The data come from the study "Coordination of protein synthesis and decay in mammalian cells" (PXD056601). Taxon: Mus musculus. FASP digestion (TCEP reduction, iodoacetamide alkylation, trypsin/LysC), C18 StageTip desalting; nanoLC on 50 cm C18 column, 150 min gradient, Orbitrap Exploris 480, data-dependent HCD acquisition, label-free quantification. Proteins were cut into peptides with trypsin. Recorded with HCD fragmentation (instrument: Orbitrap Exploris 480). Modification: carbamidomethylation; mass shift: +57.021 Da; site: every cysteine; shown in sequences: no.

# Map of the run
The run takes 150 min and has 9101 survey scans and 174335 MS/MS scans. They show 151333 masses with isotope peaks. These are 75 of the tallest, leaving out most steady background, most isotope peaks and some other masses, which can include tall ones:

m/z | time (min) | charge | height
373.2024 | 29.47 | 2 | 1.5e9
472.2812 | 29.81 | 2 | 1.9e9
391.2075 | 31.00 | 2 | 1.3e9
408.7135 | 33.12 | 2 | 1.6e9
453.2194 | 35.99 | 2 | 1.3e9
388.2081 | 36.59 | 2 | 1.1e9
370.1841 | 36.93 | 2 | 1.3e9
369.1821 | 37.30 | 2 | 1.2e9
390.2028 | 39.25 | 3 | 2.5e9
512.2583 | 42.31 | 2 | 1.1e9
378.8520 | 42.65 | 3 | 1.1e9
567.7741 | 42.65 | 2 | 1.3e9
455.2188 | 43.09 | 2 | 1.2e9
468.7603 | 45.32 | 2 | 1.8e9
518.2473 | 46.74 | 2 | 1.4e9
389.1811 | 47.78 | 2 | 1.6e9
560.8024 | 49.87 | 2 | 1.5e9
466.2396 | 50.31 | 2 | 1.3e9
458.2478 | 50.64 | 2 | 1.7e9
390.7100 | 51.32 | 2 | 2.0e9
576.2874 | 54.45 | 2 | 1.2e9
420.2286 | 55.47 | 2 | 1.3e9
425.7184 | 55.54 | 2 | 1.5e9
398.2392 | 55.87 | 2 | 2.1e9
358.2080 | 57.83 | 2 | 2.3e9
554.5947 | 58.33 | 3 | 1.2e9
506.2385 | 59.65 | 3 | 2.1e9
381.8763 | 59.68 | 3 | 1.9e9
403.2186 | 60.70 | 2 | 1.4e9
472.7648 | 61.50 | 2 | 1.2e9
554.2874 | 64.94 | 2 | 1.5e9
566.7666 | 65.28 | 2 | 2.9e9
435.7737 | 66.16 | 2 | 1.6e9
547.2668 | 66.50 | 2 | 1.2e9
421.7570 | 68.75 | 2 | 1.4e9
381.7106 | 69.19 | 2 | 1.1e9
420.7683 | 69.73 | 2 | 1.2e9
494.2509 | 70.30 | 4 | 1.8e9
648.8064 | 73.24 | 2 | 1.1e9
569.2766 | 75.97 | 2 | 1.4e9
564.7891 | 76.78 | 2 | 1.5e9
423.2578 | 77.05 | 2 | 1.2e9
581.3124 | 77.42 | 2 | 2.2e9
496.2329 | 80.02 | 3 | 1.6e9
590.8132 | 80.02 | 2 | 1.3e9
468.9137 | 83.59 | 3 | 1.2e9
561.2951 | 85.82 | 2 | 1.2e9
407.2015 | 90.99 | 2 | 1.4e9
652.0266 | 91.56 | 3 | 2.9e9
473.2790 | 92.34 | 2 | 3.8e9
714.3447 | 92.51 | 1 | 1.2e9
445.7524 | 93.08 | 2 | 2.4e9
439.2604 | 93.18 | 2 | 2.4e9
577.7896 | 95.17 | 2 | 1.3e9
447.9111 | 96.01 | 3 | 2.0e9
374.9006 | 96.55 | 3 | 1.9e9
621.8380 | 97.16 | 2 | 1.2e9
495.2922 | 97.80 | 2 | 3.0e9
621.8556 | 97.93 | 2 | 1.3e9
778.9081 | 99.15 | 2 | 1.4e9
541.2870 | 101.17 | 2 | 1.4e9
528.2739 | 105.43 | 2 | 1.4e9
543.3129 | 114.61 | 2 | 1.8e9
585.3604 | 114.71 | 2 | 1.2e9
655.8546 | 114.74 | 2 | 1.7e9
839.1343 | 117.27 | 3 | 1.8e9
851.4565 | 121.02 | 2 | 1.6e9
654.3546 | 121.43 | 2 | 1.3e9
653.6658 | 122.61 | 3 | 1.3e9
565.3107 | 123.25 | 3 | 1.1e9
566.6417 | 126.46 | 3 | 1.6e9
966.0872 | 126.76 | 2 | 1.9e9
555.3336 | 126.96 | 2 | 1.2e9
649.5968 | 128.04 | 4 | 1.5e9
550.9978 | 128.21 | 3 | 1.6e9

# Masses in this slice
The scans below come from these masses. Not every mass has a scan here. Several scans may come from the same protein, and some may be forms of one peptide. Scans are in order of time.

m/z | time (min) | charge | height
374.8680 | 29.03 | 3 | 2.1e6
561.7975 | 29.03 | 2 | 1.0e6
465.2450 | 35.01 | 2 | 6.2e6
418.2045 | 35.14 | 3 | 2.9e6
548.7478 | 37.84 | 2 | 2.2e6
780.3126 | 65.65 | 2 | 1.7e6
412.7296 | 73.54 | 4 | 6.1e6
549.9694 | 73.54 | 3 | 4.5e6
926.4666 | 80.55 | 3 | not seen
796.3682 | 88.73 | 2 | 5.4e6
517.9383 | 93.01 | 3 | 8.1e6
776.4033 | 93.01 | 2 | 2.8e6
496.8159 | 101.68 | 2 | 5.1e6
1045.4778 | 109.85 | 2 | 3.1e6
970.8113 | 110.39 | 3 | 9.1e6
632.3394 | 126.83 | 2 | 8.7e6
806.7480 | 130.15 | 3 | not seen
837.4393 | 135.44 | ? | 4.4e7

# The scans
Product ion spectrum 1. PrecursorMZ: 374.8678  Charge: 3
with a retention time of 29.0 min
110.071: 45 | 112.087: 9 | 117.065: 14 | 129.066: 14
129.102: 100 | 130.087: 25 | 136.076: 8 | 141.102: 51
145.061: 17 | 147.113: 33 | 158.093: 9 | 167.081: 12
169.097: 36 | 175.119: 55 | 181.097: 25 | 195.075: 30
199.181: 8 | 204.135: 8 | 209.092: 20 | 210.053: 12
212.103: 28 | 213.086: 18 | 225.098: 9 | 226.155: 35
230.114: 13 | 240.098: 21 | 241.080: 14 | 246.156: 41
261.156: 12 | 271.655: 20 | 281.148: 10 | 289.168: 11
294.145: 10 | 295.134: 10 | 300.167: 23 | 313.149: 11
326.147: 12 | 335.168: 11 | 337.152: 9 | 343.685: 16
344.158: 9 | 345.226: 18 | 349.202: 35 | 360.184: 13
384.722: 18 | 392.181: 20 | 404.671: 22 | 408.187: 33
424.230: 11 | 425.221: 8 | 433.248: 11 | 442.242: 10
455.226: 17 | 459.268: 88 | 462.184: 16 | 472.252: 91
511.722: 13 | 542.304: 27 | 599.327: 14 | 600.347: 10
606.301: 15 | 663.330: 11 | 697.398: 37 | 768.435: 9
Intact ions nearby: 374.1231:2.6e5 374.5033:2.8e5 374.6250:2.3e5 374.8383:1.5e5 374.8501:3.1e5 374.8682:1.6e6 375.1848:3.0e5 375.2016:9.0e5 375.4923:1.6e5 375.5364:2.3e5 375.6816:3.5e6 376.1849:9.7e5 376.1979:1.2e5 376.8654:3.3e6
Candidates:
1. QEPAPKPNNK: 99%
From: Cleavage and polyadenylation specificity factor subunit 7 (Cpsf7, Q8BTV2)
Ion assignments:
y1-H2O: 129.102
y1-NH3: 130.087
y1: 147.113
a2: 230.114
b2-H2O: 240.098
b2-NH3: 241.080
y2: 261.156
y8^3+: 289.168
PNN internal: 326.147
b3-H2O: 337.152
y6^2+: 349.202
y7^2+: 384.722
b4-H2O: 408.187
y8^2+: 433.248
y4-NH3: 455.226
y4: 472.252
y5: 600.347
y6: 697.398
y7: 768.435

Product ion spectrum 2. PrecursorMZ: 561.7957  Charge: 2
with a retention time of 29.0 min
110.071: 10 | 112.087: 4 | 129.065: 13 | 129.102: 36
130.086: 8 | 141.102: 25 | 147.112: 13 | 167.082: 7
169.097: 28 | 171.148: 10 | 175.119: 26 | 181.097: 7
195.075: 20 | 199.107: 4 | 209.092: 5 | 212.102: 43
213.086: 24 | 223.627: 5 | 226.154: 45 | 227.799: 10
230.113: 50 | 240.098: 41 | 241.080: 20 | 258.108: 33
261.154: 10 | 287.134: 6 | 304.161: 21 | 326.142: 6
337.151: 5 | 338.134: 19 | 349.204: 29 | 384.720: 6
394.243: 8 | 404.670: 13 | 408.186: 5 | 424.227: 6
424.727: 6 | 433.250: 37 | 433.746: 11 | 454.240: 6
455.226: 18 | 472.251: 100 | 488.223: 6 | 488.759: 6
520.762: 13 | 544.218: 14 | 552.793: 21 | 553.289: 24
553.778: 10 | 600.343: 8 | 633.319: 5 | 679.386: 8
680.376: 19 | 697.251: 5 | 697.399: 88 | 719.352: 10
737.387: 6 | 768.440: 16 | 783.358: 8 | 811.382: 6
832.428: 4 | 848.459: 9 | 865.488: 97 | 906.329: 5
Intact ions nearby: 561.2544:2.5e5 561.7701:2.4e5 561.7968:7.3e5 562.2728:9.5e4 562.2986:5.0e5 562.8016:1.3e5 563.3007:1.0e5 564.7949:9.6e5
The same neutral mass as scan 1, at another charge and at about the same time. The peaks in common include scan 1's y2, y4, y5, y6, y6^2+, y7, y7^2+ and y8^2+.
Candidates:
1. QEPAPKPNNK: 99%
From: Cleavage and polyadenylation specificity factor subunit 7 (Cpsf7, Q8BTV2)
Ion assignments:
y1-H2O: 129.102
y1-NH3: 130.086
PA-CO internal: 141.102
y1: 147.112
PA internal: 169.097
PN internal: 212.102
PK internal: 226.154
a2: 230.113
b2-H2O: 240.098
b2-NH3: 241.080
b2: 258.108
y2: 261.154
b3-H2O: 337.151
b3-NH3: 338.134
y6^2+: 349.204
y7^2+: 384.720
PAPK internal: 394.243
b4-H2O: 408.186
y8-NH3^2+: 424.727
y8^2+: 433.250
y4-H2O: 454.240
y4-NH3: 455.226
y4: 472.251
y9-H2O^2+: 488.759
precursor-H2O^2+: 552.793
precursor-NH3^2+: 553.289
y5: 600.343
y6-NH3: 680.376
y6: 697.399
y7: 768.440
y8-NH3: 848.459
y8: 865.488

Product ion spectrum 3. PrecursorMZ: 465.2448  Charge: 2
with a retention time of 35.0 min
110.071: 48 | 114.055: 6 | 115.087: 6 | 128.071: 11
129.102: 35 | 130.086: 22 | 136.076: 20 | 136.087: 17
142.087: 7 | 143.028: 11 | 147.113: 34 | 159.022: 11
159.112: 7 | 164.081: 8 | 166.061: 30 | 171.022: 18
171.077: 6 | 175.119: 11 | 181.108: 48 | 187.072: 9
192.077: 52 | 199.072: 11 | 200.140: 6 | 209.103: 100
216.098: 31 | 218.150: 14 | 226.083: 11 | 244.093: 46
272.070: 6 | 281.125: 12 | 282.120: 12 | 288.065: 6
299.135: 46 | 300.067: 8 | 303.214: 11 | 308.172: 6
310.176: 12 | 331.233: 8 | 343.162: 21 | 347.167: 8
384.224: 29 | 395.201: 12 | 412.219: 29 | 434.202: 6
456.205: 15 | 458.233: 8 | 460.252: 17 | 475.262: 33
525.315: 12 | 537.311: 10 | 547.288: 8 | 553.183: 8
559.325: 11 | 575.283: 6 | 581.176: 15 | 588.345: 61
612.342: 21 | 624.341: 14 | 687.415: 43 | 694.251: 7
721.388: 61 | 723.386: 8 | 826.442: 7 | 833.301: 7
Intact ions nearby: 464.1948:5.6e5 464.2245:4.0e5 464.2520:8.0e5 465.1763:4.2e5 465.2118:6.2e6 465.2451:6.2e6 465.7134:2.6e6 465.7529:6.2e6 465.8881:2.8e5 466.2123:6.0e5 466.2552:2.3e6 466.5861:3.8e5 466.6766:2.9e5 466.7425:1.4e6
Candidates:
1. AHPSNIYK: 99%
From: Tetraspanin-11 (Tspan11, Q9D1D1)
Ion assignments:
immonium H: 110.071
y1-H2O: 129.102
y1-NH3: 130.086
immonium Y: 136.076
y1: 147.113
a2: 181.108
b2: 209.103
PSN-H2O internal: 281.125
PSN internal: 299.135
y2: 310.176
PSNI internal: 412.219
PSNIY internal: 575.283
y5: 624.341
y6: 721.388

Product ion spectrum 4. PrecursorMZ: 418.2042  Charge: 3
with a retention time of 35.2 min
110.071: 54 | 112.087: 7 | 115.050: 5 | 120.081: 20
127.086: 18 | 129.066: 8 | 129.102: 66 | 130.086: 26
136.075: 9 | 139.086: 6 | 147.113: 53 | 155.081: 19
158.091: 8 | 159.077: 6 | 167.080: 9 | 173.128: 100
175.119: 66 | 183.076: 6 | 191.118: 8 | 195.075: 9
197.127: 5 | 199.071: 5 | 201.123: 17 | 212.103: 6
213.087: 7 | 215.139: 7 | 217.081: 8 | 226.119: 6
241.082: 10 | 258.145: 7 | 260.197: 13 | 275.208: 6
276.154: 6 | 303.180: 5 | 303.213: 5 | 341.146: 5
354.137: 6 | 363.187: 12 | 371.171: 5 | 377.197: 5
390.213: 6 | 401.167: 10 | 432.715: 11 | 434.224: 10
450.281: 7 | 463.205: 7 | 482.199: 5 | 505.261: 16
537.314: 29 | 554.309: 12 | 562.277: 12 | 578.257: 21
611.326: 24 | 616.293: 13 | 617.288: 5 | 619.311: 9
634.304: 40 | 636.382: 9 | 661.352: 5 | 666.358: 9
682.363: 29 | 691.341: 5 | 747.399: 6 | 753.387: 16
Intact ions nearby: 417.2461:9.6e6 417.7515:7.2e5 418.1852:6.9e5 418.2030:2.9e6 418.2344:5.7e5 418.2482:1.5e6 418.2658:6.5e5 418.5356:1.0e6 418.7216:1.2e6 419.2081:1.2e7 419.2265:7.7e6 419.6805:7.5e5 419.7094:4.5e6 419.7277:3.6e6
Candidates:
1. QEGGQSESFKR: 90%
From: Probable ATP-dependent RNA helicase DDX46 (Ddx46, Q569Z5)
Ion assignments:
immonium R-NH3: 112.087
immonium F: 120.081
y1-NH3: 158.091
y1: 175.119
b2-NH3: 241.082
y2: 303.213
b4-H2O: 354.137
y6^2+: 377.197
y7-NH3^2+: 432.715
y3: 450.281
b5-H2O: 482.199
y4: 537.314
y5: 666.358
y6: 753.387
Probable co-eluting peptide: SLEAASEK (2+), giving y1 147.113, b2 201.123, y2 276.154, y3 363.187, y4 434.224, y5 505.261, y6 634.304

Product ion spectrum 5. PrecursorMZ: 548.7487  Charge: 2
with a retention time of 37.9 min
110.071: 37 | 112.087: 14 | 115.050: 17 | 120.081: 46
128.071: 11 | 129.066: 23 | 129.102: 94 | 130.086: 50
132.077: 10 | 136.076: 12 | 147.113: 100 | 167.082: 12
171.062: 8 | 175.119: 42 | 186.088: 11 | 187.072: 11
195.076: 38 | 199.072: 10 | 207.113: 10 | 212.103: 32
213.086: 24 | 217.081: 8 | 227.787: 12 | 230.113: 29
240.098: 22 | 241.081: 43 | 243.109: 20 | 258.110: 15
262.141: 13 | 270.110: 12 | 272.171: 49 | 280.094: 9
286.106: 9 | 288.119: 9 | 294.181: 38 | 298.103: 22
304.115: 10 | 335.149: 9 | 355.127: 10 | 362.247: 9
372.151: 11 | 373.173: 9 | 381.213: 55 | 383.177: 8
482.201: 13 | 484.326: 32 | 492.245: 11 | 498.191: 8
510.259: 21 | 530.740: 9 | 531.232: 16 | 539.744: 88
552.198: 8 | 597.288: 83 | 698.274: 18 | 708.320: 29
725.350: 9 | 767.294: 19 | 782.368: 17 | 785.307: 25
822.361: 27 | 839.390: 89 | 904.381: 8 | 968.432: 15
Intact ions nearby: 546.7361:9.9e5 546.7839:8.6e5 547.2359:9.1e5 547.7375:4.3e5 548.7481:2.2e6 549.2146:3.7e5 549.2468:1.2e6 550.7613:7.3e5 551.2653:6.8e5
Compared with scan 4, this peptide measures about 156.11 Da lighter. Shifted by that mass: scan 4's y3 to 294.181 (y2 here), y4 to 381.213 (y3 here), y5 to 510.259 (y4 here), y6 to 597.288 (y5 here).
Candidates:
1. QEGGQSESFK: 99%
From: Probable ATP-dependent RNA helicase DDX46 (Ddx46, Q569Z5)
Ion assignments:
GG internal: 115.050
immonium F: 120.081
y1-H2O: 129.102
y1-NH3: 130.086
y1: 147.113
GQ internal: 186.088
EG internal: 187.072
SE-H2O internal: 199.072
SE internal: 217.081
a2: 230.113
b2-H2O: 240.098
b2-NH3: 241.081
GGQ internal: 243.109
b2: 258.110
SES-H2O internal: 286.106
y2: 294.181
b3-NH3: 298.103
SES internal: 304.115
b4-NH3: 355.127
b4: 372.151
y3: 381.213
y7-NH3^2+: 383.177
b5-H2O: 482.201
y4-H2O: 492.245
y4: 510.259
precursor-H2O^2+: 539.744
y5: 597.288
b7-H2O: 698.274
y6-NH3: 708.320
y6: 725.350
y7: 782.368
b8-H2O: 785.307
y8-NH3: 822.361
y8: 839.390
y9: 968.432

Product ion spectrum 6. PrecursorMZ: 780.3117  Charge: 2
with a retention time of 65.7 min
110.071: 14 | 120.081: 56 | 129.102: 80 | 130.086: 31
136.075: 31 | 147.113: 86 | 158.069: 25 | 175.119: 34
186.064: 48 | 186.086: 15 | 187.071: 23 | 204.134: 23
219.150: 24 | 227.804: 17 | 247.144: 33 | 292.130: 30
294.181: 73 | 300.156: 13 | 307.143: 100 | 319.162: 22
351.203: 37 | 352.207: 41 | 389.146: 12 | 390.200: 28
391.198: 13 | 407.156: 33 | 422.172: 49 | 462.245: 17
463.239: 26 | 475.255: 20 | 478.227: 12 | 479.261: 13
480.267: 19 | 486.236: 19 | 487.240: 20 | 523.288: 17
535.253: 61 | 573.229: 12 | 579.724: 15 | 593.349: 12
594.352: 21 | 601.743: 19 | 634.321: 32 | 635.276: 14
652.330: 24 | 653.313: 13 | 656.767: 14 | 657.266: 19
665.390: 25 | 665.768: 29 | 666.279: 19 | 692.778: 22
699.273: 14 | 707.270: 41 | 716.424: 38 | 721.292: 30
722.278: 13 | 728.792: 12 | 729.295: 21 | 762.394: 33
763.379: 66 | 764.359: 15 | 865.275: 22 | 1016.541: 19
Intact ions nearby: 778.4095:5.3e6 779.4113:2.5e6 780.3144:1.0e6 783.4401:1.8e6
Candidates: unidentified

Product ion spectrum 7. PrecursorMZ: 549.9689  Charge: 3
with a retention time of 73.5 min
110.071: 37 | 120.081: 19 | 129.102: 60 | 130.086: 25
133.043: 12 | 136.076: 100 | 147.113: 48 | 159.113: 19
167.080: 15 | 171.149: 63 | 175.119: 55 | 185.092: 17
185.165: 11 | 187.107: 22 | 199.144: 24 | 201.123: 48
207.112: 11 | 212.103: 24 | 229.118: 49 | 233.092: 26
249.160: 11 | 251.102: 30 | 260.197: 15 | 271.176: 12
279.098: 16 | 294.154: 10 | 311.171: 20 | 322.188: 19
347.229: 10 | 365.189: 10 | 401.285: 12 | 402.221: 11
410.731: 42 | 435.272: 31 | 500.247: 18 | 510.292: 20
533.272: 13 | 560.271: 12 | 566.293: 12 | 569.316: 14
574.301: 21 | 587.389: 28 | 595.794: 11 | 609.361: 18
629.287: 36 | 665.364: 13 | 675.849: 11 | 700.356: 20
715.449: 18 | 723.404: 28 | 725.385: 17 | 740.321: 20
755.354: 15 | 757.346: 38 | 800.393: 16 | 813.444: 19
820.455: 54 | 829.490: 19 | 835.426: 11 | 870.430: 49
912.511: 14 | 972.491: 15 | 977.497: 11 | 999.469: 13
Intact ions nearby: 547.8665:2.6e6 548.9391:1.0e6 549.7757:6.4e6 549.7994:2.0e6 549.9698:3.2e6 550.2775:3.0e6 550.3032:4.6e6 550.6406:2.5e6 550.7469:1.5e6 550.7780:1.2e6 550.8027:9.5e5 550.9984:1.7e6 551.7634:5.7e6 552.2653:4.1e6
Candidates:
1. VVVGHALHNDFQALK: 90%
From: Apoptosis-enhancing nuclease (Aen, Q9CZI9)
Ion assignments:
immonium H: 110.071
immonium F: 120.081
y1-H2O: 129.102
y1-NH3: 130.086
y1: 147.113
a2: 171.149
b2: 199.144
y2: 260.197
y12^2+: 675.849
y13^2+: 725.385
y7: 835.426
y8: 972.491

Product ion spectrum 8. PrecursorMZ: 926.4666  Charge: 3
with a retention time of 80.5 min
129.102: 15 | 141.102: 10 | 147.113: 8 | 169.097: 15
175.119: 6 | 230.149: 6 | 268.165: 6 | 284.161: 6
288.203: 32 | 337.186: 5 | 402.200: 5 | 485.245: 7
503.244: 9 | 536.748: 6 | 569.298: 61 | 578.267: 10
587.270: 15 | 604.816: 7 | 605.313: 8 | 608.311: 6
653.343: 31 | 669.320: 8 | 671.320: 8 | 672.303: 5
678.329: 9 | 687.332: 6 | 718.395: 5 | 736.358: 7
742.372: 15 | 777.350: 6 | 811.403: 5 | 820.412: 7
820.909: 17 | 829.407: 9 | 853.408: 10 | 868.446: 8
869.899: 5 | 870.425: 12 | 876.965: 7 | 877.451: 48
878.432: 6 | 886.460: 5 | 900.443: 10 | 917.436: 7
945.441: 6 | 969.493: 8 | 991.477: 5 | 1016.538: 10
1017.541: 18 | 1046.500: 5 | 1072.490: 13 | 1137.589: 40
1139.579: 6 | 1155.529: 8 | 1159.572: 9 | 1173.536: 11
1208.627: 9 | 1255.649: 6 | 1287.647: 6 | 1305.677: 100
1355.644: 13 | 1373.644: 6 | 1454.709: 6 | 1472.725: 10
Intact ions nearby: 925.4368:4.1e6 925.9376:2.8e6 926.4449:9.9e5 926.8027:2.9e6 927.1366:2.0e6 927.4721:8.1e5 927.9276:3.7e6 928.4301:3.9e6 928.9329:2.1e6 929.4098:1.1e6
Candidates:
1. TKGDTPASAAGDTLSVPAPAVQHEDTIK: 99%
From: a variant or close relative of MICOS complex subunit Mic60 (Immt, Q8CAQ8)
Ion assignments:
y1-H2O: 129.102
PA-CO internal: 141.102
y1: 147.113
PA internal: 169.097
b2: 230.149
VPA internal: 268.165
SVP internal: 284.161
PAPA internal: 337.186
b4: 402.200
b5: 503.244
b12^2+: 536.748
y10^2+: 569.298
b13-H2O^2+: 578.267
b13^2+: 587.270
y11^2+: 604.816
y5: 605.313
y12^2+: 653.343
b15-H2O^2+: 678.329
b15^2+: 687.332
y6: 742.372
b18^2+: 820.909
b9: 829.407
y7-NH3: 853.408
y7: 870.425
b10: 900.443
y8: 969.493
b12: 1072.490
y10: 1137.589
b13-H2O: 1155.529
b13: 1173.536
y11: 1208.627
y12: 1305.677
b15-H2O: 1355.644
b15: 1373.644
b16-H2O: 1454.709
b16: 1472.725

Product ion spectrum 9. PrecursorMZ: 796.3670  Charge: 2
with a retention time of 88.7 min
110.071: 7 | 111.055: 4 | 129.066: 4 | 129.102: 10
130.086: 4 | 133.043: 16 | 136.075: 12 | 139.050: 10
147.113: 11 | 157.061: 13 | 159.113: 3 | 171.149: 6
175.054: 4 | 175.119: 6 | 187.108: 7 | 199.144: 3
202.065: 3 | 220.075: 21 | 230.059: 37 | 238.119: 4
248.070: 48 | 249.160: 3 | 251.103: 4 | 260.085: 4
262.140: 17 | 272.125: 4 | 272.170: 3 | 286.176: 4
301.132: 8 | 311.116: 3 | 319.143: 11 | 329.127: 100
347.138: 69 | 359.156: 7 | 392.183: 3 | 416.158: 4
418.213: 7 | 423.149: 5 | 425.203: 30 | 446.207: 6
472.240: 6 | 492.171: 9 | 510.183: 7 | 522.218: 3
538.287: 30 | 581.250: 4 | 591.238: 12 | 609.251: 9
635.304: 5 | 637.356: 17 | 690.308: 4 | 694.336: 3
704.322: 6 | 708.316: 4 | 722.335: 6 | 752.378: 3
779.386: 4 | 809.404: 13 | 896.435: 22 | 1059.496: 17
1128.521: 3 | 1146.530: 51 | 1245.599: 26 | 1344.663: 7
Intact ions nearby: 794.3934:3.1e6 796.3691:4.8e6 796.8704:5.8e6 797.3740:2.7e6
Candidates:
1. CSVVSYSGDVLYDK: 99%
From: Apoptosis-enhancing nuclease (Aen, Q9CZI9)
Ion assignments:
y1-H2O: 129.102
y1-NH3: 130.086
a1: 133.043
immonium Y: 136.075
y1: 147.113
SV-CO internal: 159.113
VV-CO internal: 171.149
SV internal: 187.108
VV internal: 199.144
a2: 220.075
b2-H2O: 230.059
b2: 248.070
SY internal: 251.103
y2: 262.140
GDV internal: 272.125
SVV internal: 286.176
a3: 319.143
b3-H2O: 329.127
b3: 347.138
SGDV internal: 359.156
LYD internal: 392.183
a4: 418.213
YSGD internal: 423.149
y3: 425.203
b4: 446.207
y4: 538.287
y5: 637.356
y6: 752.378
y7: 809.404
y8: 896.435
y9: 1059.496
y10-H2O: 1128.521
y10: 1146.530
y11: 1245.599
y12: 1344.663

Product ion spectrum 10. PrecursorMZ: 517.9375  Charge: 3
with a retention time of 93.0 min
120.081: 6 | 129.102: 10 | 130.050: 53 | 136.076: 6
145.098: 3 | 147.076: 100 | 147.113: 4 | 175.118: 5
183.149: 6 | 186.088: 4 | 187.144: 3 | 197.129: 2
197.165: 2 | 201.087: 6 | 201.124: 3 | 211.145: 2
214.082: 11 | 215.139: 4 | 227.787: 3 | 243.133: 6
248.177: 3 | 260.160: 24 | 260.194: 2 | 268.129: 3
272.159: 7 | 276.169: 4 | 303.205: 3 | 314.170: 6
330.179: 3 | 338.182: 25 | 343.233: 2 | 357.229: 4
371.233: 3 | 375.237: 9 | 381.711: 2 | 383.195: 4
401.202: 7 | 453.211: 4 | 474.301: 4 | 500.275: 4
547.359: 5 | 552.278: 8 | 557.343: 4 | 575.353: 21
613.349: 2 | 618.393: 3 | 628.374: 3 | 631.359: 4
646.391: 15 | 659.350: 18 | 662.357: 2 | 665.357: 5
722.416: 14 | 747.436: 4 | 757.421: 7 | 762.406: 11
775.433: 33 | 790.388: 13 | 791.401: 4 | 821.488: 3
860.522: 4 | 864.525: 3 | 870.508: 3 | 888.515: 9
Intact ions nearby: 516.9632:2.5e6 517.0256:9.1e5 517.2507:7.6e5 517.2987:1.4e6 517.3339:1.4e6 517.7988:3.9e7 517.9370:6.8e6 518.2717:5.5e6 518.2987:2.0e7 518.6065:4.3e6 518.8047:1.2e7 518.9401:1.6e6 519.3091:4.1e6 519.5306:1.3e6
Candidates:
1. YIRPEMPIVDYR: 99%
From: Apoptosis-enhancing nuclease (Aen, Q9CZI9)
Ion assignments:
immonium Y: 136.076
y1: 175.118
y4-NH3^2+: 268.129
b5^2+: 330.179
y2: 338.182
y6^2+: 381.711
y3: 453.211
y4: 552.278
a5: 631.359
b5: 659.350
y5: 665.357
y6: 762.406
b6: 790.388
Probable co-eluting peptide: KFVSLAELQ (2+), giving y1 147.076, y2 260.160, b2 276.169, b3 375.237, b5 575.353, b6 646.391, b7 775.433, b8 888.515

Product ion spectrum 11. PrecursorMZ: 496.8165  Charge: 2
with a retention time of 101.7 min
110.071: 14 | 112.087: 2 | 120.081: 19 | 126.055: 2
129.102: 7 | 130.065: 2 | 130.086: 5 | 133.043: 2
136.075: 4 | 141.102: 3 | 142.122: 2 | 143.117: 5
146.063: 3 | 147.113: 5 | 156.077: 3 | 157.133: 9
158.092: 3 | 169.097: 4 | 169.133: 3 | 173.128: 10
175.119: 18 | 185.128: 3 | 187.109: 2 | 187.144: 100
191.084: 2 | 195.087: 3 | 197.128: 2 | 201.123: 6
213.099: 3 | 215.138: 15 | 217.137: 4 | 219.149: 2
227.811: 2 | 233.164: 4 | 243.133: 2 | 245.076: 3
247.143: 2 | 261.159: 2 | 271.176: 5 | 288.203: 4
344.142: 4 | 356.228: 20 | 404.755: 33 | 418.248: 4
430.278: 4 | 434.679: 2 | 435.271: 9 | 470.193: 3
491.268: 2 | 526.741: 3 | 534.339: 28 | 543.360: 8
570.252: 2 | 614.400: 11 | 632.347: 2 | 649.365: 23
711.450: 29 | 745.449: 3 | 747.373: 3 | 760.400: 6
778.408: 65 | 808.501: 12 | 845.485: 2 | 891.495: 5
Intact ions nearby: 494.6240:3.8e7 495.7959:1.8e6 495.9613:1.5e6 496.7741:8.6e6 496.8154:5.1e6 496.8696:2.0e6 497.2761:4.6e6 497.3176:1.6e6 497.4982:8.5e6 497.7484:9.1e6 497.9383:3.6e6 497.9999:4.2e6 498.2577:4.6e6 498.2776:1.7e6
Candidates:
1. ALPPALAALR: 99%
From: Geranylgeranyl transferase type-2 subunit alpha (Rabggta, Q9JHK4)
Ion assignments:
immonium R-NH3: 112.087
a2: 157.133
y1-NH3: 158.092
y1: 175.119
b2: 185.128
y2-NH3: 271.176
y2: 288.203
y7^2+: 356.228
y8^2+: 404.755
y4: 430.278
y5: 543.360
y6: 614.400
y7: 711.450
y8: 808.501
Probable co-eluting peptide: TLEDVFLR (2+), giving b2 215.138, y3 435.271, y4 534.339, y5 649.365, y6 778.408, y7 891.495

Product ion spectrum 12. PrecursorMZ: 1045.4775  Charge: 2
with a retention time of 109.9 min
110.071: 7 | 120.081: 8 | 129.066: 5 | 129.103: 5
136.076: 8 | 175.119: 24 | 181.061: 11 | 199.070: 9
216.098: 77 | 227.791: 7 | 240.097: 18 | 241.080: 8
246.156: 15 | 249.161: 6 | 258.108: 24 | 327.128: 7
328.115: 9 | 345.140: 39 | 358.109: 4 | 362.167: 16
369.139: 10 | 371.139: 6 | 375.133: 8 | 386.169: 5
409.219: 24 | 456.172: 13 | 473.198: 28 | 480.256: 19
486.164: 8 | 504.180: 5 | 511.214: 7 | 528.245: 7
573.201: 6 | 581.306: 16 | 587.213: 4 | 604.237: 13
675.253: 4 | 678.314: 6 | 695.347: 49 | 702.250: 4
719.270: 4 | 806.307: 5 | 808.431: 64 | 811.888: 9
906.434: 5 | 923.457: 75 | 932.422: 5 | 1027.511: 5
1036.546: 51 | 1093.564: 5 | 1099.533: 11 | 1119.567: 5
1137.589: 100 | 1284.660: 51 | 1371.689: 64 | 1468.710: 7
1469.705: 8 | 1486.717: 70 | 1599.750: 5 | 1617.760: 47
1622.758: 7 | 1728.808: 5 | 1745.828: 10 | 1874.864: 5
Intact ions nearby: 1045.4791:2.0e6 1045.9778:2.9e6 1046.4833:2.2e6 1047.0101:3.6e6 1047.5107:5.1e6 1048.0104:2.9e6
Candidates:
1. SQEQMDSFTLDINTAYAR: 99%
From: MICOS complex subunit Mic60 (Immt, Q8CAQ8)
Ion assignments:
immonium F: 120.081
immonium Y: 136.076
y1: 175.119
b2-NH3: 199.070
b2: 216.098
QE-H2O internal: 240.097
y2: 246.156
QE internal: 258.108
b3-H2O: 327.128
b3-NH3: 328.115
b3: 345.140
QMD internal: 375.133
QEQ internal: 386.169
y3: 409.219
b4-NH3: 456.172
b4: 473.198
y4: 480.256
EQMD internal: 504.180
y5: 581.306
b5-NH3: 587.213
b5: 604.237
y6-NH3: 678.314
y6: 695.347
b6: 719.270
y7: 808.431
y8-NH3: 906.434
y8: 923.457
y9: 1036.546
y10: 1137.589
y11: 1284.660
y12: 1371.689
y13-H2O: 1468.710
y13-H2O isotope: 1469.705
y13: 1486.717
y14-H2O: 1599.750
y14: 1617.760
y15: 1745.828
y16: 1874.864

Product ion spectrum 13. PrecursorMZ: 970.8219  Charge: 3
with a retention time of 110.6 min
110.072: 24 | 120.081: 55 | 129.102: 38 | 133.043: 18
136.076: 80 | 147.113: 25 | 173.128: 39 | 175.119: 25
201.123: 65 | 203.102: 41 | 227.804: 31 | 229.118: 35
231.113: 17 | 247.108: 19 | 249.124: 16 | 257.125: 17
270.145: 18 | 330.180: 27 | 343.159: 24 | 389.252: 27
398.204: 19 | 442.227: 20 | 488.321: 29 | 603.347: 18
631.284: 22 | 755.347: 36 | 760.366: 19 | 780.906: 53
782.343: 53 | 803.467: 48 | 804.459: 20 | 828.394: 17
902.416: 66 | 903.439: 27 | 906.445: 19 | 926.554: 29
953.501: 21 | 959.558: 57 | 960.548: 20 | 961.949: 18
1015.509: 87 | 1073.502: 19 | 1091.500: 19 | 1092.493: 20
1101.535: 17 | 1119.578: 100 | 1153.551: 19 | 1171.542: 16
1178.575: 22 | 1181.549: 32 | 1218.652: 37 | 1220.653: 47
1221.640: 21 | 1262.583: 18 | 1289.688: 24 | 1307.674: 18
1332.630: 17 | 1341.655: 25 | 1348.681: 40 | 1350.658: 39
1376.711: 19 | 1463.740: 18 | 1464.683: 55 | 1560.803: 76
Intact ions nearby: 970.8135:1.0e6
Candidates:
1. GPDKDIEFIYTAPSSAVCGVSLDVGGKK: 99%
From: Metalloproteinase inhibitor 2 (Timp2, P25785)
Ion assignments:
immonium F: 120.081
y1-H2O: 129.102
immonium C(cam): 133.043
immonium Y: 136.076
y1: 147.113
SL-CO internal: 173.128
SL internal: 201.123
DI internal: 229.118
TAP internal: 270.145
APSS internal: 343.159
y4: 389.252
b4: 398.204
PSSAV internal: 442.227
y5: 488.321
y6: 603.347
b7: 755.347
y16^2+: 780.906
y8: 803.467
b8: 902.416
y10: 959.558
b9: 1015.509
y11: 1119.578
b10: 1178.575
y12: 1218.652
b11-NH3: 1262.583
y13: 1289.688
b12: 1350.658
y14: 1376.711
y15: 1463.740
y16: 1560.803

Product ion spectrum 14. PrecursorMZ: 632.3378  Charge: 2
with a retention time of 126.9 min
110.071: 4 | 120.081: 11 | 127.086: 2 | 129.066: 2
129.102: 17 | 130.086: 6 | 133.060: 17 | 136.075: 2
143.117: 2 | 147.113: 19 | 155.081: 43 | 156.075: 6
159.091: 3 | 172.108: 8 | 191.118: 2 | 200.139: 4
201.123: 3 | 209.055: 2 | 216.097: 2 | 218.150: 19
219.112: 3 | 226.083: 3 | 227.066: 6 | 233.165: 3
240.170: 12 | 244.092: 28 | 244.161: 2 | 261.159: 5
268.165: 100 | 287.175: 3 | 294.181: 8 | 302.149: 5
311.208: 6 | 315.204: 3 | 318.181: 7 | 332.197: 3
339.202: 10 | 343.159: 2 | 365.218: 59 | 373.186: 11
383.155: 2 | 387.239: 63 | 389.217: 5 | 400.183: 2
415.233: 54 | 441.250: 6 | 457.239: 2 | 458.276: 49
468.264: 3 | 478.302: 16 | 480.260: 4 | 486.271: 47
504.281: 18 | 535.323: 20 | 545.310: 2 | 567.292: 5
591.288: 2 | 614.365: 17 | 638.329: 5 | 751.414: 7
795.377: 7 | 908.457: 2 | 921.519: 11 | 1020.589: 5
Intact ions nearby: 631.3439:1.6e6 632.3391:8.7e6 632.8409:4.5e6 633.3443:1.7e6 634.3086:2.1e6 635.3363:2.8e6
Candidates:
1. DQVGILASWFK: 99%
From: Protein Smaug homolog 2 (Samd4b, Q80XS6)
Ion assignments:
immonium F: 120.081
y1-H2O: 129.102
y1-NH3: 130.086
y1: 147.113
immonium W: 159.091
a2: 216.097
b2-H2O: 226.083
b2-NH3: 227.066
b2: 244.092
y2: 294.181
b3: 343.159
b4-NH3: 383.155
b4: 400.183
y3: 480.260
y4: 567.292
y5: 638.329
y6: 751.414
y8: 921.519
y9: 1020.589

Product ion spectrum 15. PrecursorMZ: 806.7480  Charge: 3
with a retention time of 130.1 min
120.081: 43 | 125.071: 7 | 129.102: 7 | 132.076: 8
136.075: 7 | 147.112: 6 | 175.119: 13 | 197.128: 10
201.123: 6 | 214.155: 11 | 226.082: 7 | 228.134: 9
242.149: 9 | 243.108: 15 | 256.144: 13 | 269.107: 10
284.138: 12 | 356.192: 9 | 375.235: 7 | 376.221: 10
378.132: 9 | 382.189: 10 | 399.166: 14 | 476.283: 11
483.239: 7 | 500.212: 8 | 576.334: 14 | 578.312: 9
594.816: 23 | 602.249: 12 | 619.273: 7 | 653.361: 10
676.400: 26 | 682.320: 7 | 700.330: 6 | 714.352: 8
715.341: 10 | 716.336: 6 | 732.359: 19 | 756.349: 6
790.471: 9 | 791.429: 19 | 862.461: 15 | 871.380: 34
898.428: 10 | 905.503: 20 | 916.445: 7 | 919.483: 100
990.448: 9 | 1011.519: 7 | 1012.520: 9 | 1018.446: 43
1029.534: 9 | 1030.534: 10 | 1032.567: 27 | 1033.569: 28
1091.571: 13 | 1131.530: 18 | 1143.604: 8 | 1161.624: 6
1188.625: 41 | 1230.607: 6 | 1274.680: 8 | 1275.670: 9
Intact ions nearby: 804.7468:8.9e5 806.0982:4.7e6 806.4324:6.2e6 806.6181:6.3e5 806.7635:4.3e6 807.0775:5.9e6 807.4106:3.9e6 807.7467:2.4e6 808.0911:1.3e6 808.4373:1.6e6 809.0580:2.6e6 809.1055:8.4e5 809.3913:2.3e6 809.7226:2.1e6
Candidates:
1. MHITLCDFIVPWDTLSITQK: 99%
From: Metalloproteinase inhibitor 2 (Timp2, P25785)
Ion assignments:
immonium F: 120.081
y1-H2O: 129.102
y1: 147.112
b2: 269.107
y3: 376.221
b3: 382.189
PWD internal: 399.166
b4: 483.239
PWDT internal: 500.212
y5: 576.334
b5-H2O: 578.312
y10^2+: 594.816
PWDTLS internal: 700.330
b6: 756.349
y7: 790.471
b7: 871.380
y8: 905.503
a8: 990.448
b8: 1018.446
y9: 1091.571
b9: 1131.530
y10: 1188.625
b10: 1230.607
Probable co-eluting peptide: QLTEM[+15.9949]LPSILNQLGADSLTSLR (3+), giving y1 175.119, b2 242.149, y3 375.235, y4 476.283, b5 619.273, y6 676.400, b6 732.359, y7 791.429, y8 862.461, b8 916.445, y9 919.483, b9 1029.534, y10 1032.567

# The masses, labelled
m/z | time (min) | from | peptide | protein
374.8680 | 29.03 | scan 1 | QEPAPKPNNK | Cpsf7
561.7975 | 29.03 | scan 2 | QEPAPKPNNK | Cpsf7
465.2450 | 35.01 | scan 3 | AHPSNIYK | Tspan11
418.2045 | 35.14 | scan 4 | QEGGQSESFKR | Ddx46
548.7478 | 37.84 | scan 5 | QEGGQSESFK | Ddx46
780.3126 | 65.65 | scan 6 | not assigned | -
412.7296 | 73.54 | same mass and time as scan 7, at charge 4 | VVVGHALHNDFQALK | Aen
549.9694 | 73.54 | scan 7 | VVVGHALHNDFQALK | Aen
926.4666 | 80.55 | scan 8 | TKGDTPASAAGDTLSVPAPAVQHEDTIK | a variant or close relative of Immt
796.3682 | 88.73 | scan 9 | CSVVSYSGDVLYDK | Aen
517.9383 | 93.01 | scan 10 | YIRPEMPIVDYR | Aen
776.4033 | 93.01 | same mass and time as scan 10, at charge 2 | YIRPEMPIVDYR | Aen
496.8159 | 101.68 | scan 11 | ALPPALAALR | Rabggta
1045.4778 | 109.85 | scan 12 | SQEQMDSFTLDINTAYAR | Immt
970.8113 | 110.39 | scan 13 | GPDKDIEFIYTAPSSAVCGVSLDVGGKK | Timp2
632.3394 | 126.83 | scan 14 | DQVGILASWFK | Samd4b
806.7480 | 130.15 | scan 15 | MHITLCDFIVPWDTLSITQK | Timp2
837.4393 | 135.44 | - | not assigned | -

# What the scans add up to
- Scans 4 and 5: 2 peptides of Probable ATP-dependent RNA helicase DDX46 (Ddx46, Q569Z5). These scans cover residues 922-932 of its 1032 residues.
- Scans 7, 9 and 10: 3 peptides of Apoptosis-enhancing nuclease (Aen, Q9CZI9). These scans cover residues 131-156 and 188-202 of its 336 residues.
- Scans 8 and 12: 2 peptides of MICOS complex subunit Mic60 (Immt, Q8CAQ8) or of its close relatives.
- Scans 13 and 15: 2 peptides of Metalloproteinase inhibitor 2 (Timp2, P25785). These scans cover residues 81-108 and 122-141 of its 220 residues.